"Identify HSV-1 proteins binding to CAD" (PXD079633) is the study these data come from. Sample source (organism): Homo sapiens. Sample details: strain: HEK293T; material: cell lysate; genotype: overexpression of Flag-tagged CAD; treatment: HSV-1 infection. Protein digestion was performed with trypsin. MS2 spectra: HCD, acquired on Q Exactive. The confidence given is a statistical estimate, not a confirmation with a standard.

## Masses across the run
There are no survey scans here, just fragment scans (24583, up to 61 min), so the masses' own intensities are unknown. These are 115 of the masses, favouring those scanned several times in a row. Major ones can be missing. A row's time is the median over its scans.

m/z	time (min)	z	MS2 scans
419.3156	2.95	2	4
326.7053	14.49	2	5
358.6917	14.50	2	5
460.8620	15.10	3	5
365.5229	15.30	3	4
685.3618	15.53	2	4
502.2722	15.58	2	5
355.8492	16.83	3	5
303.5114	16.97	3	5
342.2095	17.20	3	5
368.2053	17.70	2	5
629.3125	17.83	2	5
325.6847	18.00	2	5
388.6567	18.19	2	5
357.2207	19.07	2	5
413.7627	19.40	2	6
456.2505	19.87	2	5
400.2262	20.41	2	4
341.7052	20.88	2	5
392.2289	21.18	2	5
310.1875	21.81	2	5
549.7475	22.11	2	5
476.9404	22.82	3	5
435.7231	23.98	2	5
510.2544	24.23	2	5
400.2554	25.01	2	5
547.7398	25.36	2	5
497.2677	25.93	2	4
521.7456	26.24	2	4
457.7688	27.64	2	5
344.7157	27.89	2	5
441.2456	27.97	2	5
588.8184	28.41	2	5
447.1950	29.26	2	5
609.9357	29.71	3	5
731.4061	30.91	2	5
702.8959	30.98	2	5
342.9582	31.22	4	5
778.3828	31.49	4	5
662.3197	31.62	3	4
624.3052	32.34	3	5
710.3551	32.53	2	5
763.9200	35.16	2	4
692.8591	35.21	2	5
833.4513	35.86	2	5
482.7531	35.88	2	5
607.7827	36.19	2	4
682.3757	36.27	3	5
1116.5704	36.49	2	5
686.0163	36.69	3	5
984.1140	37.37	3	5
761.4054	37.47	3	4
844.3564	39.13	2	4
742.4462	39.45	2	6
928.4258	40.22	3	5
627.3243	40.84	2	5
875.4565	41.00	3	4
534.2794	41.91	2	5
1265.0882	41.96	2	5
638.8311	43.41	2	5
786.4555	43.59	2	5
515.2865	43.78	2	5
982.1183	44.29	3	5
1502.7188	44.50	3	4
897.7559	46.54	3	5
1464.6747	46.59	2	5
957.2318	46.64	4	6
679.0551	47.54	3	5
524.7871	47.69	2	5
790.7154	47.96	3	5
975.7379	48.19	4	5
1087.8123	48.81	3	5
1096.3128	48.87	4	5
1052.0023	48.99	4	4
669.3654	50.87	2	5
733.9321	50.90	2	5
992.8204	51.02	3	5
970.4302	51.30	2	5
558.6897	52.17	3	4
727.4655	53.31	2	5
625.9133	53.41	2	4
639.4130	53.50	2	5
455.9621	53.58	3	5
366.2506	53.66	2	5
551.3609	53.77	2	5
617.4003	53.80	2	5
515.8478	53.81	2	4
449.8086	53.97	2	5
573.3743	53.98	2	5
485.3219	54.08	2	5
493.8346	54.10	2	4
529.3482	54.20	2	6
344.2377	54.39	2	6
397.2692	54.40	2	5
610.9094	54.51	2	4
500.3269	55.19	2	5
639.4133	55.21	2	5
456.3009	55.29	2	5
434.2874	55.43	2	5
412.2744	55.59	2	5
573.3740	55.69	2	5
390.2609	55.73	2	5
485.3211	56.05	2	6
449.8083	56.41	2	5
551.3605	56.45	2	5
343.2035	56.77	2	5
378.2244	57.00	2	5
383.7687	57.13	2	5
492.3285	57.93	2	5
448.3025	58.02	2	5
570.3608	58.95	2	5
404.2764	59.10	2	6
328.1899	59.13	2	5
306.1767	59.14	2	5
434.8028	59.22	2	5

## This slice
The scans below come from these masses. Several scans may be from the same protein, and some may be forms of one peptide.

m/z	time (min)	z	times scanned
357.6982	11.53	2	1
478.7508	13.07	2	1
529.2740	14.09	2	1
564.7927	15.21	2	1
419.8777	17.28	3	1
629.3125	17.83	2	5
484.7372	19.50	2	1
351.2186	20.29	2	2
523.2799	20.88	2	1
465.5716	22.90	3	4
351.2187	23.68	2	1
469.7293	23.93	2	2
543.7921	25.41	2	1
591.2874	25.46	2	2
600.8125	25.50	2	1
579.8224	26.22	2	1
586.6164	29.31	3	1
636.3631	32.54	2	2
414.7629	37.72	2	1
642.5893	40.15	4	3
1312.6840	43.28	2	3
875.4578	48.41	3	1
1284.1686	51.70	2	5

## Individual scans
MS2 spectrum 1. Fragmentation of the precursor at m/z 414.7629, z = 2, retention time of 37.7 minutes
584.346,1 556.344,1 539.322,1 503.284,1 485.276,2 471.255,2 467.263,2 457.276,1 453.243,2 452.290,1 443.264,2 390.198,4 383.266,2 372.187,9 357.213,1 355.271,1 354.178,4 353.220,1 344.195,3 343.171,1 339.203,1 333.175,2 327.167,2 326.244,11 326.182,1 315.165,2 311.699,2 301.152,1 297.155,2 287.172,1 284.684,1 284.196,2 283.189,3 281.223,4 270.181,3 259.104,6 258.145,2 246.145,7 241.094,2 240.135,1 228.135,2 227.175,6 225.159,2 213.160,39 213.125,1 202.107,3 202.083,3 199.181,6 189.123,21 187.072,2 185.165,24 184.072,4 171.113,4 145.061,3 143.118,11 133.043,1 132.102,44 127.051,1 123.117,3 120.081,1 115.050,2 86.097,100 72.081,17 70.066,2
Top hit: VLILGSGGL
Chance of being right: 99%
Protein: Multifunctional protein CAD (CAD, P27708) (or a close relative)
What each peak is:
imm(V): 72.08
imm(L/I): 86.10
internal GG: 115.05
internal GS-H2O: 127.05
y1: 132.10
internal GS: 145.06
y2-H2O: 171.11
internal GSG-H2O: 184.07
a2: 185.17
y2: 189.12
internal LI-CO: 199.18
internal GSG: 202.08
b2: 213.16
internal LI: 227.18
y3-H2O: 228.14
internal LGS-H2O: 240.14
y3: 246.15
internal LGS: 258.15
internal GSGG: 259.10
internal ILG: 284.20
y4-H2O: 315.17
b3: 326.24
y4: 333.18
y5-H2O: 372.19
y5: 390.20
y6-H2O: 485.28
y6: 503.28

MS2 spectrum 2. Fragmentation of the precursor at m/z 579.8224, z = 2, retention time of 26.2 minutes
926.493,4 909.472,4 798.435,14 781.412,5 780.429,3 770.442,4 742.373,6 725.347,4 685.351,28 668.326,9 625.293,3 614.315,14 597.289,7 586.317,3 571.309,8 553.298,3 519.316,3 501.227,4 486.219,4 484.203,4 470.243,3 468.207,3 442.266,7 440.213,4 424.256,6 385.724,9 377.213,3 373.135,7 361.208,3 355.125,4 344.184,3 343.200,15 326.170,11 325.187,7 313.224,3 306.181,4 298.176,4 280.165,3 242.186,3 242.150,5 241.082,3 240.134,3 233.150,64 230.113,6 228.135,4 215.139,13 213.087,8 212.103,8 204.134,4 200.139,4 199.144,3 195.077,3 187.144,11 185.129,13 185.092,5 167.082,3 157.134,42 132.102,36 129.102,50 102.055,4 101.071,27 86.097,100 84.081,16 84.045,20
Top hit: ALKEENIQTL
Chance of being right: 99%
Protein: Multifunctional protein CAD (CAD, P27708)
What each peak is:
imm(E-H2O): 84.05
imm(K-NH3): 84.08
imm(L/I): 86.10
imm(Q): 101.07
imm(E): 102.06
y1: 132.10
a2: 157.13
b2: 185.13
internal NI-CO: 200.14
internal QT-H2O: 212.10
y2-H2O: 215.14
internal NI: 228.14
internal QT: 230.11
y2: 233.15
internal IQ: 242.15
internal LK: 242.19
b3: 313.22
y3-H2O: 343.20
y3-NH3: 344.18
internal EEN-H2O: 355.13
y3: 361.21
internal EEN: 373.14
b4-H2O: 424.26
b4: 442.27
internal EENI: 486.22
internal KEEN: 501.23
b5-H2O: 553.30
b5: 571.31
b6-NH3: 668.33
b6: 685.35
a7: 770.44
b7-H2O: 780.43
b7-NH3: 781.41
b7: 798.44
b8-NH3: 909.47
b8: 926.49

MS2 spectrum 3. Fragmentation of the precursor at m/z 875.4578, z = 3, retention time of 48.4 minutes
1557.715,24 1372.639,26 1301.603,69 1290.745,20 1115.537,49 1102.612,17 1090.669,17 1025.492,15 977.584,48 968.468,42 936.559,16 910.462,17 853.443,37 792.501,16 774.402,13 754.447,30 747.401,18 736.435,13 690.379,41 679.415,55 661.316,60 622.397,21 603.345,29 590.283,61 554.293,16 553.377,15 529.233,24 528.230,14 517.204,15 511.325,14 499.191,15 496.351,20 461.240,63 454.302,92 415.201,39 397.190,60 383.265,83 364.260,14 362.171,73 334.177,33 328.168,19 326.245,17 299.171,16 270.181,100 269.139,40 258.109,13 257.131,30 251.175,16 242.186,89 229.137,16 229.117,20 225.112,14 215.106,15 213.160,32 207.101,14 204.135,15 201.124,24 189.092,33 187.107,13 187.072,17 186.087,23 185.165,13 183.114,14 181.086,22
Top hit: (cam)-VLILGSGGLSIGQAGEFDYSGSQAIK
Chance of being right: 70%
Protein: Multifunctional protein CAD (CAD, P27708), if the peptide is right
What each peak is:
a2: 242.19
internal AGE: 258.11
b2: 270.18
internal IGQ: 299.17
b3: 383.27
b4: 496.35
y6: 603.35
b6-H2O: 622.40
b7-H2O: 679.42
y7: 690.38
b8-H2O: 736.44
b8: 754.45
y8: 853.44
b10-H2O: 936.56
y9: 968.47
y10: 1115.54
y12: 1301.60
y13: 1372.64
y15: 1557.72

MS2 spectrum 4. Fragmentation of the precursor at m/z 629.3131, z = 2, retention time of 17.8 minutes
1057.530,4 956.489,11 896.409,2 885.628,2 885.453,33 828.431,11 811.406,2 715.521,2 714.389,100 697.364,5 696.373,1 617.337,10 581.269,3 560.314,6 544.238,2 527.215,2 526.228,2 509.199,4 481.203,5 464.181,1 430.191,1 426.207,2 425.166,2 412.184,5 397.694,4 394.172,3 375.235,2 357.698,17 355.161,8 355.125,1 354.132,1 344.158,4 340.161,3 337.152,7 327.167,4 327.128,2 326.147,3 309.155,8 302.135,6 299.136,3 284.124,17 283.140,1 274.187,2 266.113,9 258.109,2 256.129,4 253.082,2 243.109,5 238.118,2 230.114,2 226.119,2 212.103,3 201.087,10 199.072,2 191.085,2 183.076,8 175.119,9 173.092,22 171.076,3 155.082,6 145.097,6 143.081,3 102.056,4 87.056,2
Top hit: EATAGNPGGQTVR
Chance of being right: 99%
Protein: Multifunctional protein CAD (CAD, P27708)
What each peak is:
imm(N): 87.06
a1: 102.06
internal PG: 155.08
a2: 173.09
y1: 175.12
b2-H2O: 183.08
b2: 201.09
internal NP: 212.10
internal QT: 230.11
internal AGN: 243.11
y2: 274.19
b3-H2O: 284.12
b3: 302.14
internal GNPG: 326.15
internal AGNP: 340.16
internal TAGN: 344.16
b4-H2O: 355.16
y7^2: 357.70
y3: 375.24
b5-H2O: 412.18
b5: 430.19
b6-H2O: 526.23
b6-NH3: 527.22
b6: 544.24
y5: 560.31
y6: 617.34
y7-H2O: 696.37
y7-NH3: 697.36
y7: 714.39
y8-NH3: 811.41
y8: 828.43
y9: 885.45
y10: 956.49
y11: 1057.53

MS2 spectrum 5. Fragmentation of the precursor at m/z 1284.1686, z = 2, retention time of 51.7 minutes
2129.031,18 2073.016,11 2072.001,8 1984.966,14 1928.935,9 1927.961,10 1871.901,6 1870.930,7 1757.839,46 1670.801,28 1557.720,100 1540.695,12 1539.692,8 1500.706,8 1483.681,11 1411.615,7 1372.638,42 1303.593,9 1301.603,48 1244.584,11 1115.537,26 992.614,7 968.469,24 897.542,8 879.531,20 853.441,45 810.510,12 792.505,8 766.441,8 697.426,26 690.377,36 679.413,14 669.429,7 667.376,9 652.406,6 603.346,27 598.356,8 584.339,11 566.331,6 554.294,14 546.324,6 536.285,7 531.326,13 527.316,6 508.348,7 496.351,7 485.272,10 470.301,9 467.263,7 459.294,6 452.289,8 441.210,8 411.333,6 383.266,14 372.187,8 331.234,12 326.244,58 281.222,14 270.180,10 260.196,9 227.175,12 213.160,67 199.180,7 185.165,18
Compared with scan 1, this peptide measures about 1738.81 Da heavier. Shared peaks include scan 1's b2 and b3. Shifted by that mass: scan 1's y1 to 1870.93 (y18 here), y2 to 1927.96 (y19 here), y3 to 1984.97 (y20 here), y4 to 2072.00 (y21 here), y5 to 2129.03 (y22 here).
Top hit: VLILGSGGLSIGQAGEFDYSGSQAIK
Chance of being right: 99%
Protein: Multifunctional protein CAD (CAD, P27708)
What each peak is:
a2: 185.17
internal LI-CO: 199.18
b2: 213.16
internal LI: 227.18
y2: 260.20
b3: 326.24
y3: 331.23
y4: 459.29
b5: 496.35
y5: 546.32
y6: 603.35
a8: 669.43
b8-H2O: 679.41
y7: 690.38
b8: 697.43
b9-H2O: 792.51
b9: 810.51
y8: 853.44
b10-H2O: 879.53
b10: 897.54
y9: 968.47
b11-H2O: 992.61
y10: 1115.54
y11: 1244.58
y12: 1301.60
y13: 1372.64
y14-NH3: 1483.68
y14: 1500.71
y15-NH3: 1540.70
y15: 1557.72
y16: 1670.80
y17: 1757.84
y18: 1870.93
y19: 1927.96
y20: 1984.97
y21: 2072.00
y21 13C: 2073.02
y22: 2129.03

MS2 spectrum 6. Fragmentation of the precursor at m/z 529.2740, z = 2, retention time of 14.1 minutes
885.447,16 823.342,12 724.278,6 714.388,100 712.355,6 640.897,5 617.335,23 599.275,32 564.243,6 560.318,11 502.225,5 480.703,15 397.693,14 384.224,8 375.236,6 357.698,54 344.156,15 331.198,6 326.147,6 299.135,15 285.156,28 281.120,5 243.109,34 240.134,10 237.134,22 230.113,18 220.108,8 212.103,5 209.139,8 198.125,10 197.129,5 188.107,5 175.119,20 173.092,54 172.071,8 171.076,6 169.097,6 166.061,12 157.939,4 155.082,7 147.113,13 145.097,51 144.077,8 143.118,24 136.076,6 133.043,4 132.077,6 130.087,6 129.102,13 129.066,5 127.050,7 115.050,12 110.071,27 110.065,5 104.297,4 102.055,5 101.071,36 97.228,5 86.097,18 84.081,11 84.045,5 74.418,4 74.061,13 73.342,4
Compared with scan 4, this peptide measures about 200.08 Da lighter. Shared peaks include that scan's y1, y3, y5, y6, y7, y7^2 and y9. Shifted by that mass: that scan's b5 to 230.11 (b3 here), b6 to 344.16 (b4 here).
Top hit: TAGNPGGQTVR
Chance of being right: 99%
Protein: Multifunctional protein CAD (CAD, P27708)
What each peak is:
a1: 74.06
imm(Q-NH3): 84.05
imm(Q): 101.07
internal GG: 115.05
internal AG: 129.07
internal GN-CO: 144.08
a2: 145.10
b2-H2O: 155.08
internal GN: 172.07
b2: 173.09
y1: 175.12
b3-H2O: 212.10
b3: 230.11
internal AGN: 243.11
b4-H2O: 326.15
b4: 344.16
y7^2: 357.70
y3: 375.24
y5: 560.32
y6: 617.34
y7: 714.39
y9: 885.45

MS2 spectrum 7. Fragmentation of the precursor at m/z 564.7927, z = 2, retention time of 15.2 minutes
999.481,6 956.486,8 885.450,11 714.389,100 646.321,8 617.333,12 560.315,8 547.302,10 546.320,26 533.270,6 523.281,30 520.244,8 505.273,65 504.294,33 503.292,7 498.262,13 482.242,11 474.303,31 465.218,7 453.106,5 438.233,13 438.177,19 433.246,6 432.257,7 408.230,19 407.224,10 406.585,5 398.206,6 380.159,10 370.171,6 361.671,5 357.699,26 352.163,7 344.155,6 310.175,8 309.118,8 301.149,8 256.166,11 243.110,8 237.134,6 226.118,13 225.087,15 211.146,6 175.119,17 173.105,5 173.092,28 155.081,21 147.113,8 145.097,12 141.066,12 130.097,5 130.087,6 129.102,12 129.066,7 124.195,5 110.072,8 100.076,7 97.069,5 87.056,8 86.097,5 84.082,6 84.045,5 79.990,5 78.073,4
Against scan 6, the neutral mass is about 71.04 Da heavier. Recurring here: that scan's y1, y5, y6, y7, y7^2 and y9. Shifted by that mass: that scan's b3 to 301.15 (b4 here).
Top hit: ATAGNPGGQTVR
Chance of being right: 99%
Protein: Multifunctional protein CAD (CAD, P27708)
What each peak is:
imm(Q-NH3): 84.05
imm(N): 87.06
a2: 145.10
b2-H2O: 155.08
b2: 173.09
y1: 175.12
b3-H2O: 226.12
internal AGN: 243.11
b4: 301.15
internal TAGN: 344.16
y7^2: 357.70
y4: 503.29
y5: 560.32
y6: 617.33
y7: 714.39
y9: 885.45
y10: 956.49

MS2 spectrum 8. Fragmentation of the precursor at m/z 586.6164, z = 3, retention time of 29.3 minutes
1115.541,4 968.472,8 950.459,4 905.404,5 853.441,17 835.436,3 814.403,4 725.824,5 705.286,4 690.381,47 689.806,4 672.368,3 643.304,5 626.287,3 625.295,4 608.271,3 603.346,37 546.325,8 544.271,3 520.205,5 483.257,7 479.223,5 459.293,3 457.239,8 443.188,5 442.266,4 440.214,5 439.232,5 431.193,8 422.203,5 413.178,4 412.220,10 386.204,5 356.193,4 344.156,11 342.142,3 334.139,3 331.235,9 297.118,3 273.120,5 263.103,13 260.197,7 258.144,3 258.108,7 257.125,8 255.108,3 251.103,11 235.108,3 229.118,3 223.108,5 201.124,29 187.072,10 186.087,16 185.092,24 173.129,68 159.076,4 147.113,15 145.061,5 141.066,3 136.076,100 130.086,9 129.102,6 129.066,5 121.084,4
Against scan 5, the neutral mass is about 809.50 Da lighter. Recurring here: scan 5's y3, y4, y5, y6, y7, y8, y9 and y10.
Top hit: SIGQAGEFDYSGSQAIK
Chance of being right: 99%
Protein: Multifunctional protein CAD (CAD, P27708)
What each peak is:
internal AG: 129.07
y1-H2O: 129.10
y1-NH3: 130.09
imm(Y): 136.08
internal SG: 145.06
y1: 147.11
internal GE-CO: 159.08
a2: 173.13
internal GQ: 186.09
internal GE: 187.07
b2: 201.12
internal YS-CO: 223.11
internal FD-CO: 235.11
internal YS: 251.10
internal GSQ-H2O: 255.11
internal GQA: 257.13
internal AGE: 258.11
b3: 258.14
y2: 260.20
internal FD: 263.10
internal GSQ: 273.12
y3: 331.24
internal GEF: 334.14
internal GSQA: 344.16
b4: 386.20
b5-H2O: 439.23
b5-NH3: 440.21
y4-NH3: 442.27
b5: 457.24
y4: 459.29
y5: 546.33
y6: 603.35
b7-H2O: 625.30
b7: 643.30
y7-H2O: 672.37
y7: 690.38
y8-H2O: 835.44
y8: 853.44
b9: 905.40
y9-H2O: 950.46
y9: 968.47
y10: 1115.54

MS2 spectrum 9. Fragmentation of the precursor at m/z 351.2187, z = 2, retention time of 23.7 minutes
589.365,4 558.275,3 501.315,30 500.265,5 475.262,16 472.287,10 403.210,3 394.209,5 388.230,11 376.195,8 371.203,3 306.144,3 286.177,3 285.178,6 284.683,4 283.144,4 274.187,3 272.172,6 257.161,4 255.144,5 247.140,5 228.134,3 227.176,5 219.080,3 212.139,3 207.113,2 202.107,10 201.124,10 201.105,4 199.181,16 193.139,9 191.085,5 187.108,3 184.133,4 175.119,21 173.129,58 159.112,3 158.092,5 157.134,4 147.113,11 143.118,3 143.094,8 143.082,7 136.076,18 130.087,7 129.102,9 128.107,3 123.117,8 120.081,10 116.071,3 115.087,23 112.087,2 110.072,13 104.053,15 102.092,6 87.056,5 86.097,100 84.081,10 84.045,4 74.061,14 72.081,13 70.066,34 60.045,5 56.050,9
Top hit: unknown

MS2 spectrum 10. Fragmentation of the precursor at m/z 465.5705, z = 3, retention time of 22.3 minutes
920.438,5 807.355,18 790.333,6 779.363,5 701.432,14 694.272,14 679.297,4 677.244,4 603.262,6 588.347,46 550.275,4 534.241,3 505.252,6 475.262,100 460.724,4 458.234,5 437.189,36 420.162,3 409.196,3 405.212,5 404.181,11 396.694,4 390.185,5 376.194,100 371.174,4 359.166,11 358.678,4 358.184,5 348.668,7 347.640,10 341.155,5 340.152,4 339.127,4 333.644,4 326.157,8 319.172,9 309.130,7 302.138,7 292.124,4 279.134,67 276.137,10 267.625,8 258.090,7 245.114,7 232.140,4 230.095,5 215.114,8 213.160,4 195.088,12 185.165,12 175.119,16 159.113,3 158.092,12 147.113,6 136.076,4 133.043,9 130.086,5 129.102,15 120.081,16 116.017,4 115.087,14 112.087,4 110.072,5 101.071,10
Top hit: GHNQPC(cam)LLVGSGR
Chance of being right: 99%
Protein: Multifunctional protein CAD (CAD, P27708)
What each peak is:
imm(Q): 101.07
imm(H): 110.07
imm(R-NH3): 112.09
imm(C(cam)): 133.04
y1-NH3: 158.09
y1: 175.12
internal LV-CO: 185.17
b2: 195.09
internal LV: 213.16
y2-NH3: 215.11
internal PC(cam)-CO: 230.10
y2: 232.14
internal PC(cam): 258.09
b5^2: 267.63
b3: 309.13
y3: 319.17
b6-NH3^2: 339.13
b6^2: 347.64
y4-H2O: 358.18
y4-NH3: 359.17
internal PC(cam)L: 371.17
y4: 376.19
b7^2: 404.18
a4: 409.20
b4-NH3: 420.16
b4: 437.19
y5-NH3: 458.23
b8^2: 460.72
y5: 475.26
b5: 534.24
y6: 588.35
b6-NH3: 677.24
b6: 694.27
y7: 701.43
a7: 779.36
b7-NH3: 790.33
b7: 807.36
b8: 920.44

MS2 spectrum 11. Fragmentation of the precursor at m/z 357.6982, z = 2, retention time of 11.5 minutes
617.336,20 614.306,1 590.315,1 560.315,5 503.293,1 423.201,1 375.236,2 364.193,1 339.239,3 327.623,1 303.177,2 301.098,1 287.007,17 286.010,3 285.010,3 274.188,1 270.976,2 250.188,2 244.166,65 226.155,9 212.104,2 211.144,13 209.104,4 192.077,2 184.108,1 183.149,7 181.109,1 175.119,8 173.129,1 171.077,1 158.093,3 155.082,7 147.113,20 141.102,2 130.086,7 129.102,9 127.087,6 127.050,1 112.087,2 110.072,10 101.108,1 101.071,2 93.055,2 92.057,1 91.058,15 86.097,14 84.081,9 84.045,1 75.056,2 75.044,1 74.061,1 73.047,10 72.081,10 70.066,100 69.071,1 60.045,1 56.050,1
Relative to scan 6, the neutral mass is about 343.15 Da lighter. Recurring here: scan 6's y1, y3, y5 and y6.
Top hit: PGGQTVR
Chance of being right: 90%
Protein: Multifunctional protein CAD (CAD, P27708)
What each peak is:
imm(P): 70.07
imm(V): 72.08
imm(T): 74.06
imm(Q-NH3): 84.05
imm(Q): 101.07
imm(R-NH3): 112.09
a2: 127.09
b2: 155.08
y1-NH3: 158.09
y1: 175.12
a3: 184.11
b3: 212.10
y2: 274.19
y3: 375.24
b5-H2O: 423.20
y4: 503.29
y5: 560.32
y6: 617.34

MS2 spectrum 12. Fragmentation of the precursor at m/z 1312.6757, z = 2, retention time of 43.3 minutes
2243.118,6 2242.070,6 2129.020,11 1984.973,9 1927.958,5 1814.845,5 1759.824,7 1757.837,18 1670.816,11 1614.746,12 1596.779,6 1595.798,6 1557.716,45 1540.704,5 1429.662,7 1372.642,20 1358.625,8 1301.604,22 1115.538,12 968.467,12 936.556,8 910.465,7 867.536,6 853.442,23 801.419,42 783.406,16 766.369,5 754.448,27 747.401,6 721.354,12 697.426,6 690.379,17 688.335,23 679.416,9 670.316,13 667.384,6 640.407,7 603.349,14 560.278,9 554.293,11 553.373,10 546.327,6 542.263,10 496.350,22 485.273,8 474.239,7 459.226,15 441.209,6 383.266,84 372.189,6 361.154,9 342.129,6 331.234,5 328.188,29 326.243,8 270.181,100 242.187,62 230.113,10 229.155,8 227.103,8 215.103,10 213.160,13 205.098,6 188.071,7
Against scan 5, the neutral mass is about 57.01 Da heavier. Shared peaks include scan 5's y12, y13, y15, y16, y17, y19, y20 and y22. Moved by the same mass: that scan's b2 to 270.18, b3 to 383.27, b5 to 553.37, b8 to 754.45, b9 to 867.54.
Top hit: (cam)-VLILGSGGLSIGQAGEFDYSGSQAIK
Chance of being right: 75%
Protein: Multifunctional protein CAD (CAD, P27708), if the peptide is right
What each peak is:
a2: 242.19
b2: 270.18
y3: 331.23
b3: 383.27
b4: 496.35
y5: 546.33
b5: 553.37
y6: 603.35
b6: 640.41
b7-H2O: 679.42
y7: 690.38
b7: 697.43
b8: 754.45
y8: 853.44
b9: 867.54
b10-H2O: 936.56
y9: 968.47
y10: 1115.54
y12: 1301.60
y13: 1372.64
y15-NH3: 1540.70
y15: 1557.72
y16: 1670.82
y17: 1757.84
y19: 1927.96
y20: 1984.97
y22: 2129.02

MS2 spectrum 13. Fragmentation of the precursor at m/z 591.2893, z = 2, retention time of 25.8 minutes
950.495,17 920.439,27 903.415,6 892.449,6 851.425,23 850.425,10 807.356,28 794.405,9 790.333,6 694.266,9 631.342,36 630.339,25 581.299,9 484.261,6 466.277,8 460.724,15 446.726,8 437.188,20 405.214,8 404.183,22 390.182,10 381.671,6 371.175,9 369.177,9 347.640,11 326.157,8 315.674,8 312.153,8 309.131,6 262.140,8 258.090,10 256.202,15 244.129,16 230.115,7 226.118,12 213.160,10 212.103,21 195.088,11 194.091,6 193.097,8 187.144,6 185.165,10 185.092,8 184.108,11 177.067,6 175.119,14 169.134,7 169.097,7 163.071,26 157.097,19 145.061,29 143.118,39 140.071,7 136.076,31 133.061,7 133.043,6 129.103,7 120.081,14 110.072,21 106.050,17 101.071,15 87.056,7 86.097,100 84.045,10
Compared with scan 10, this peptide measures about 213.13 Da lighter. Recurring here: that scan's b3, b4, b6, b6^2, b7, b7^2, b8 and b8^2. Shifted by that mass: scan 10's y3 to 106.05 (y1 here), y4 to 163.07 (y2 here), y5 to 262.14 (y3 here).
Top hit: GHNQPC(cam)LLVGS
Chance of being right: 99%
Protein: Multifunctional protein CAD (CAD, P27708)
What each peak is:
imm(Q-NH3): 84.05
imm(L/I): 86.10
imm(N): 87.06
imm(Q): 101.07
y1: 106.05
imm(H): 110.07
internal VG-CO: 129.10
imm(C(cam)): 133.04
y2-H2O: 145.06
internal VG: 157.10
y2: 163.07
internal LV-CO: 185.17
b2: 195.09
internal LV: 213.16
internal QP: 226.12
y3-H2O: 244.13
internal PC(cam): 258.09
y3: 262.14
b3: 309.13
b6^2: 347.64
internal PC(cam)L: 371.18
b7^2: 404.18
b4: 437.19
b8^2: 460.72
internal PC(cam)LL: 484.26
b6: 694.27
b7-NH3: 790.33
b7: 807.36
a8: 892.45
b8-NH3: 903.42
b8: 920.44

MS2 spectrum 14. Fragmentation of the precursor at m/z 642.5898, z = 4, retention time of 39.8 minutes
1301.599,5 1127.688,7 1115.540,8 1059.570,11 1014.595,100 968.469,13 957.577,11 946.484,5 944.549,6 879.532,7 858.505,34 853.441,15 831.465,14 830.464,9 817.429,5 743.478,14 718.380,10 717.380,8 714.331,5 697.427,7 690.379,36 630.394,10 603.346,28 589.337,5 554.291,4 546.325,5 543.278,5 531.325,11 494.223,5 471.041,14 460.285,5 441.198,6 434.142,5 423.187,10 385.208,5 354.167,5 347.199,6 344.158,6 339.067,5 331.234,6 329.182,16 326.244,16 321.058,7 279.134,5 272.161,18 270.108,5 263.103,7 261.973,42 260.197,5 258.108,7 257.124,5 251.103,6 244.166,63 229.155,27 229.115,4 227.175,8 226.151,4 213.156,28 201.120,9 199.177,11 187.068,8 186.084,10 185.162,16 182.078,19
The same neutral mass as scan 5, at another charge, but 12 min earlier. The peaks in common include scan 5's y3, y5, y6, y7, y8, y9, y10 and y12.
Top hit: VLILGSGGLSIGQAGEFDYSGSQAIK
Chance of being right: 90%
Protein: Multifunctional protein CAD (CAD, P27708)
What each peak is:
internal GQA: 257.12
internal AGE: 258.11
y2: 260.20
b3: 326.24
y3: 331.23
internal GSQA: 344.16
y5: 546.33
y6: 603.35
y7: 690.38
b8: 697.43
y8: 853.44
b10-H2O: 879.53
y9: 968.47
y10: 1115.54
y12: 1301.60

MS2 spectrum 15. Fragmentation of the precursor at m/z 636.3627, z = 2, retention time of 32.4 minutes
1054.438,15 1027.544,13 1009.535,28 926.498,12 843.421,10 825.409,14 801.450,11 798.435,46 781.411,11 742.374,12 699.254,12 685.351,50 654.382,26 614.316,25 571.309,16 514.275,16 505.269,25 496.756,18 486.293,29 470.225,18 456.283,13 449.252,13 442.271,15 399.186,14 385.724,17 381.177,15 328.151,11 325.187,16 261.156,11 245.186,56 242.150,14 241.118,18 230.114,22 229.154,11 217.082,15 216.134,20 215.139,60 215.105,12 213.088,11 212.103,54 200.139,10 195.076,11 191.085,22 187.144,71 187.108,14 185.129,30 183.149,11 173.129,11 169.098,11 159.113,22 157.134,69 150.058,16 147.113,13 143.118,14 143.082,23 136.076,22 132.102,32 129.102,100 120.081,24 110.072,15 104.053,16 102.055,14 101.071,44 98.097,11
Relative to scan 2, the neutral mass is about 113.08 Da heavier. The peaks in common include scan 2's b2, b4, b5, b6, b7, b8 and y1.
Top hit: ALKEENIQTLL
Chance of being right: 99%
Protein: Multifunctional protein CAD (CAD, P27708)
What each peak is:
imm(Q): 101.07
imm(E): 102.06
y1: 132.10
a2: 157.13
b2: 185.13
y2: 245.19
b4: 442.27
y4-H2O: 456.28
b9-H2O^2: 505.27
b9^2: 514.28
b5: 571.31
b6: 685.35
b7-NH3: 781.41
b7: 798.44
b8: 926.50
b9-H2O: 1009.54
b9: 1027.54

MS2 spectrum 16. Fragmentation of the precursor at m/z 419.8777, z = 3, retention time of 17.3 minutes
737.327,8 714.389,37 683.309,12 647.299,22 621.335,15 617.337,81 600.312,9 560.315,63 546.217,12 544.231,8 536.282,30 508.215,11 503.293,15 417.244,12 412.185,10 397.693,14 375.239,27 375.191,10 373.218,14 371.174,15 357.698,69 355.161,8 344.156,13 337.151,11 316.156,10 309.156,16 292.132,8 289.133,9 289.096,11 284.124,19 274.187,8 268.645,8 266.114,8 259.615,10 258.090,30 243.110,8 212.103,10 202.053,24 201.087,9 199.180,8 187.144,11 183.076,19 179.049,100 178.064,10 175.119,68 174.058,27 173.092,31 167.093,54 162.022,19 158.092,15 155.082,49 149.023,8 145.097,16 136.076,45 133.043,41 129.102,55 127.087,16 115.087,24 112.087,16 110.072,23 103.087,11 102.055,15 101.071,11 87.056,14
Same neutral mass as scan 4, at another charge. Shared peaks include that scan's b6, y1, y2, y3, y5, y6, y7 and y7^2.
Top hit: EATAGNPGGQTVR
Chance of being right: 99%
Protein: Multifunctional protein CAD (CAD, P27708)
What each peak is:
imm(N): 87.06
imm(Q): 101.07
a1: 102.06
imm(R-NH3): 112.09
y1-NH3: 158.09
a2: 173.09
y1: 175.12
b2-H2O: 183.08
b2: 201.09
internal PGG: 212.10
internal AGN: 243.11
y2: 274.19
b3-H2O: 284.12
internal TAGN: 344.16
b4-H2O: 355.16
y7^2: 357.70
y3: 375.24
b5-H2O: 412.19
y4: 503.29
b6: 544.23
y5: 560.32
y6-NH3: 600.31
y6: 617.34
y7: 714.39
b9-H2O: 737.33

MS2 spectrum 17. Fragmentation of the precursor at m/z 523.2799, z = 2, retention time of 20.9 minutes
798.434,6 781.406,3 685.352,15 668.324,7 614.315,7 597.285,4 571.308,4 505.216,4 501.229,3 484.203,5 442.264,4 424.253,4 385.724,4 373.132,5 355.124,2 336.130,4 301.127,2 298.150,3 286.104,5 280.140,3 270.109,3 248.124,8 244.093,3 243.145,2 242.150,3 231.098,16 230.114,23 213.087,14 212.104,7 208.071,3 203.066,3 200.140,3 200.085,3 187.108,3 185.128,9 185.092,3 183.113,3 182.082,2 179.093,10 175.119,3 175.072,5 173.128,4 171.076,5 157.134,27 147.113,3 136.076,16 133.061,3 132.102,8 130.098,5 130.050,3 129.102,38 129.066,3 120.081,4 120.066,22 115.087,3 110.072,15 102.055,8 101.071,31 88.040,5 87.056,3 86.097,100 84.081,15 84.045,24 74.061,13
Against scan 2, the neutral mass is about 113.09 Da lighter. The peaks in common include scan 2's b2, b4, b5, b6 and b7. Moved by the same mass: scan 2's y2 to 120.07 (y1 here), y3 to 248.12 (y2 here).
Top hit: ALKEENIQT
Chance of being right: 99%
Protein: Multifunctional protein CAD (CAD, P27708)
What each peak is:
imm(T): 74.06
imm(E-H2O): 84.05
imm(K-NH3): 84.08
imm(L/I): 86.10
imm(N): 87.06
imm(Q): 101.07
y1-H2O: 102.06
y1: 120.07
a2: 157.13
b2: 185.13
y2-H2O: 230.11
y2-NH3: 231.10
internal IQ: 242.15
internal EN: 244.09
y2: 248.12
b4-H2O: 424.25
b4: 442.26
internal KEEN: 501.23
b5: 571.31
b6-NH3: 668.32
b6: 685.35
b7-NH3: 781.41
b7: 798.43

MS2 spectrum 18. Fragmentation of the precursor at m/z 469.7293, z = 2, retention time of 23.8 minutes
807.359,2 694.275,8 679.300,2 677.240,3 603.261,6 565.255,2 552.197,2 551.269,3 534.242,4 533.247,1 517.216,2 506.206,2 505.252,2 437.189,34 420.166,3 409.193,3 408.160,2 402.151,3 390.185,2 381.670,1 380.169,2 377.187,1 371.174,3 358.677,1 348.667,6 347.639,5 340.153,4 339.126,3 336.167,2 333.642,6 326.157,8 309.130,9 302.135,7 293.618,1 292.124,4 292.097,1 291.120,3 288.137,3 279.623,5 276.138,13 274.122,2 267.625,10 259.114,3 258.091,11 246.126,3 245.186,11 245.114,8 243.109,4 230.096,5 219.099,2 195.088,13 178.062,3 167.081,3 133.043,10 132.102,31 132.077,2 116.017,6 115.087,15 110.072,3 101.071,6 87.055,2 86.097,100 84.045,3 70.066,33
Against scan 13, the neutral mass is about 243.12 Da lighter. Shared peaks include that scan's b2, b3, b4, b6, b6^2 and b7.
Top hit: GHNQPC(cam)LL
Chance of being right: 98%
Protein: Multifunctional protein CAD (CAD, P27708)
What each peak is:
imm(P): 70.07
imm(Q-NH3): 84.05
imm(L/I): 86.10
imm(N): 87.06
imm(Q): 101.07
imm(H): 110.07
y1: 132.10
imm(C(cam)): 133.04
b2: 195.09
b4^2: 219.10
internal PC(cam)-CO: 230.10
internal NQ: 243.11
y2: 245.19
internal C(cam)L-CO: 246.13
internal PC(cam): 258.09
b5-NH3^2: 259.11
b5^2: 267.63
internal C(cam)L: 274.12
b3-H2O: 291.12
b3: 309.13
b6-NH3^2: 339.13
b6^2: 347.64
internal PC(cam)L: 371.17
internal HNQ: 380.17
a4: 409.19
b4-NH3: 420.17
b4: 437.19
b5-NH3: 517.22
b5: 534.24
b6-NH3: 677.24
b6: 694.28
b7: 807.36

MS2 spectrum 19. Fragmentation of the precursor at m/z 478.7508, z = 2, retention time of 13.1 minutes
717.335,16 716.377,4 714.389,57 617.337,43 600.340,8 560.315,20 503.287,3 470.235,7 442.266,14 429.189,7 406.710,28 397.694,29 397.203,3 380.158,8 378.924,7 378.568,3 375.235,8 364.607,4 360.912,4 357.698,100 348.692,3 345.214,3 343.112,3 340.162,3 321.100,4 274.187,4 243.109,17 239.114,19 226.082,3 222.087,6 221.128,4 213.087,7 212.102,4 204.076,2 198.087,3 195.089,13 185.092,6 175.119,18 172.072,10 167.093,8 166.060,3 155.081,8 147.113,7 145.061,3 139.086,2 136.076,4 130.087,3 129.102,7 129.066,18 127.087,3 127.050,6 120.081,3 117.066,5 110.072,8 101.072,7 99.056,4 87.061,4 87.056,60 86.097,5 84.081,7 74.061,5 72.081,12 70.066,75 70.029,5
Against scan 6, the neutral mass is about 101.05 Da lighter. The peaks in common include that scan's y1, y3, y5, y6, y7 and y7^2. Moved by the same mass: scan 6's b3 to 129.07 (b2 here), b4 to 243.11 (b3 here).
Top hit: AGNPGGQTVR
Chance of being right: 99%
Protein: Multifunctional protein CAD (CAD, P27708)
What each peak is:
imm(P): 70.07
imm(V): 72.08
imm(T): 74.06
imm(N): 87.06
a2: 101.07
internal PG-CO: 127.09
b2: 129.07
internal PG: 155.08
internal GN: 172.07
y1: 175.12
internal NP: 212.10
b3-NH3: 226.08
b3: 243.11
y2: 274.19
b4: 340.16
y7-H2O^2: 348.69
y7^2: 357.70
y3: 375.24
b5-NH3: 380.16
precursor-NH3^2: 470.24
y5: 560.32
y6: 617.34
y7: 714.39

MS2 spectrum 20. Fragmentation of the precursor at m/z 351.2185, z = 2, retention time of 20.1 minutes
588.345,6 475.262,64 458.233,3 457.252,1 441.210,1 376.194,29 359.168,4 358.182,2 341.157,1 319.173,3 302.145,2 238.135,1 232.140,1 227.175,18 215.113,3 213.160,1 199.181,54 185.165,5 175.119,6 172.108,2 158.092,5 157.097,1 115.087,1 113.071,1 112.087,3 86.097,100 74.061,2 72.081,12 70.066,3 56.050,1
Compared with scan 10, this peptide measures about 693.27 Da lighter. Shared peaks include that scan's y1, y2, y3, y4, y5 and y6. Shifted by that mass: scan 10's b8 to 227.18 (b2 here).
Top hit: LLVGSGR
Chance of being right: 99%
Protein: Multifunctional protein CAD (CAD, P27708)
What each peak is:
imm(V): 72.08
imm(L/I): 86.10
imm(R-NH3): 112.09
internal VG: 157.10
y1-NH3: 158.09
y1: 175.12
internal LV-CO: 185.17
a2: 199.18
internal LV: 213.16
y2-NH3: 215.11
b2: 227.18
y2: 232.14
y5^2: 238.14
y3-NH3: 302.15
y3: 319.17
y4-H2O: 358.18
y4-NH3: 359.17
y4: 376.19
y5-H2O: 457.25
y5-NH3: 458.23
y5: 475.26
y6: 588.35

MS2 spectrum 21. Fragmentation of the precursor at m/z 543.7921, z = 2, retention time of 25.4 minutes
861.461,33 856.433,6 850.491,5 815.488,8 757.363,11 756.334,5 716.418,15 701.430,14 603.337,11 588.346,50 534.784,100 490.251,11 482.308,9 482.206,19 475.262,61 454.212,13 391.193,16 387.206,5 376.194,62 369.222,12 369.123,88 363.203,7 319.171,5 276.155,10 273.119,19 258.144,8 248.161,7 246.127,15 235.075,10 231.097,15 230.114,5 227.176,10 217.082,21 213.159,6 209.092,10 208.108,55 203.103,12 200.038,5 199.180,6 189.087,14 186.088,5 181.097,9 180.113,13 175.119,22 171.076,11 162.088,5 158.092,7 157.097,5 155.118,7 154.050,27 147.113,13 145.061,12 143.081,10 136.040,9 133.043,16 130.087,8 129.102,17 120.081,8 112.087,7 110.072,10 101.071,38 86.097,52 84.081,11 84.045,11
Compared with scan 10, the neutral mass is about 308.12 Da lighter. Shared peaks include scan 10's y1, y3, y4, y5, y6 and y7.
Top hit: QPC(cam)LLVGSGR
Chance of being right: 99%
Protein: Multifunctional protein CAD (CAD, P27708)
What each peak is:
imm(Q-NH3): 84.05
imm(L/I): 86.10
a1: 101.07
imm(R-NH3): 112.09
internal VG-CO: 129.10
imm(C(cam)): 133.04
internal GS: 145.06
internal VG: 157.10
y1-NH3: 158.09
y1: 175.12
internal LL-CO: 199.18
b2-H2O: 208.11
b2-NH3: 209.09
internal LV: 213.16
internal LL: 227.18
y3: 319.17
b3-NH3: 369.12
y4: 376.19
internal C(cam)LL: 387.21
y5: 475.26
b4-NH3: 482.21
precursor-H2O^2: 534.78
y6: 588.35
y7: 701.43
y8: 861.46

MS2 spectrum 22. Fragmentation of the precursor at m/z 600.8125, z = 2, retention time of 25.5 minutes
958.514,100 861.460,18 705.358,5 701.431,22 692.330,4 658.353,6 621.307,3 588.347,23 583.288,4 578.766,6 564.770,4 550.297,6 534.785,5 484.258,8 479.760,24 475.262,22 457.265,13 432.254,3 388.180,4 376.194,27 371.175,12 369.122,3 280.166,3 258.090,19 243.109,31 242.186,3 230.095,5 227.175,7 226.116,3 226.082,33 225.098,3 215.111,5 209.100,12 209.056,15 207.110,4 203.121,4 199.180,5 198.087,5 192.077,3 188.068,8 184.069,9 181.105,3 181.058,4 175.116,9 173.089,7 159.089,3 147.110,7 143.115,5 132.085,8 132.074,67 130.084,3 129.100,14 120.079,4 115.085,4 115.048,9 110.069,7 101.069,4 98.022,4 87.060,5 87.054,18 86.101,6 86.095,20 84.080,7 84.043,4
Relative to scan 21, this peptide measures about 114.04 Da heavier. The peaks in common include that scan's y1, y4, y5, y6, y7 and y8.
Top hit: NQPC(cam)LLVGSGR
Chance of being right: 99%
Protein: Multifunctional protein CAD (CAD, P27708)
What each peak is:
imm(Q-NH3): 84.04
imm(L/I): 86.10
a1: 87.05
y1: 175.12
internal LL-CO: 199.18
a2: 215.11
b2-H2O: 225.10
b2-NH3: 226.08
internal LL: 227.18
internal PC(cam)-CO: 230.10
b2: 243.11
internal PC(cam): 258.09
internal PC(cam)L: 371.18
y4: 376.19
y5: 475.26
y9^2: 479.76
internal PC(cam)LL: 484.26
y10-H2O^2: 534.79
y6: 588.35
y7: 701.43
y8: 861.46
y9: 958.51

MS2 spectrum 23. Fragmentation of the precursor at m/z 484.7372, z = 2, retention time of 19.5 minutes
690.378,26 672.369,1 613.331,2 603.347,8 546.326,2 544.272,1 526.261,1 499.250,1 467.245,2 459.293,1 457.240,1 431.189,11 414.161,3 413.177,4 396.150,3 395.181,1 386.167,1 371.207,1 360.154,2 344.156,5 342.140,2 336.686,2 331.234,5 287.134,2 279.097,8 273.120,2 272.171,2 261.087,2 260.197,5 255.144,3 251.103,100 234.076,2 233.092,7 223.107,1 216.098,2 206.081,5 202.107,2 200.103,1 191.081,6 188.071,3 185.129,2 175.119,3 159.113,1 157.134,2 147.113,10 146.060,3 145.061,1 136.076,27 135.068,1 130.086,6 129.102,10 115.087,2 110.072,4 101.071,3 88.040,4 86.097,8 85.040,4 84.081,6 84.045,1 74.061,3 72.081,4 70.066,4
Against scan 8, the neutral mass is about 789.37 Da lighter. Shared peaks include scan 8's y1, y2, y3, y4, y5, y6 and y7.
Top hit: DYSGSQAIK
Chance of being right: 99%
Protein: Multifunctional protein CAD (CAD, P27708)
What each peak is:
imm(Q-NH3): 84.05
imm(K-NH3): 84.08
imm(L/I): 86.10
a1: 88.04
imm(Q): 101.07
y1-H2O: 129.10
y1-NH3: 130.09
imm(Y): 136.08
internal SG: 145.06
y1: 147.11
internal AI-CO: 157.13
internal AI: 185.13
internal QA: 200.10
internal SQ: 216.10
a2: 251.10
y2: 260.20
b2-H2O: 261.09
internal GSQ: 273.12
b2: 279.10
internal SQA: 287.13
y3: 331.23
y7-H2O^2: 336.69
internal GSQA: 344.16
internal SGSQ: 360.15
y4: 459.29
y5: 546.33
y6: 603.35
y7-H2O: 672.37
y7: 690.38

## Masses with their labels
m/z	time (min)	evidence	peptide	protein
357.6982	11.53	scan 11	PGGQTVR	CAD
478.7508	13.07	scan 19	AGNPGGQTVR	CAD
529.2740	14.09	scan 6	TAGNPGGQTVR	CAD
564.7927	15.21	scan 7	ATAGNPGGQTVR	CAD
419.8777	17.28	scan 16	EATAGNPGGQTVR	CAD
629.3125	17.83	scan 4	EATAGNPGGQTVR	CAD
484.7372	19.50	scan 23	DYSGSQAIK	CAD
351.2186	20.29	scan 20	LLVGSGR	CAD
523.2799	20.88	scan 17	ALKEENIQT	CAD
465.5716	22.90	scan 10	GHNQPC(cam)LLVGSGR	CAD
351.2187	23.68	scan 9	not assigned	-
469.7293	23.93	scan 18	GHNQPC(cam)LL	CAD
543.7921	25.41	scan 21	QPC(cam)LLVGSGR	CAD
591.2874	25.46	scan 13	GHNQPC(cam)LLVGS	CAD
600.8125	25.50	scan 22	NQPC(cam)LLVGSGR	CAD
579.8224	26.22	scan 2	ALKEENIQTL	CAD
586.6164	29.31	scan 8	SIGQAGEFDYSGSQAIK	CAD
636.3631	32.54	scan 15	ALKEENIQTLL	CAD
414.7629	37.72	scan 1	VLILGSGGL	CAD (or a close relative)
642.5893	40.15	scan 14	VLILGSGGLSIGQAGEFDYSGSQAIK	CAD
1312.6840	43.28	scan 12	(cam)-VLILGSGGLSIGQAGEFDYSGSQAIK (uncertain)	CAD, if the peptide is right
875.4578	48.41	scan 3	(cam)-VLILGSGGLSIGQAGEFDYSGSQAIK (uncertain)	CAD, if the peptide is right
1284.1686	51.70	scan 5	VLILGSGGLSIGQAGEFDYSGSQAIK	CAD

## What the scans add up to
- Scans 1, 2, 4, 5, 6, 7, 8, 10, 11, 13, 14, 15, 16, 17, 18, 19, 20, 21, 22 and 23: 18 peptides of Multifunctional protein CAD (CAD, P27708). These scans cover residues 275-287, 359-371 and 396-432 of its 2225 residues. 1 of the peptides could also come from a close relative. Scans 3 and 12 may belong here too.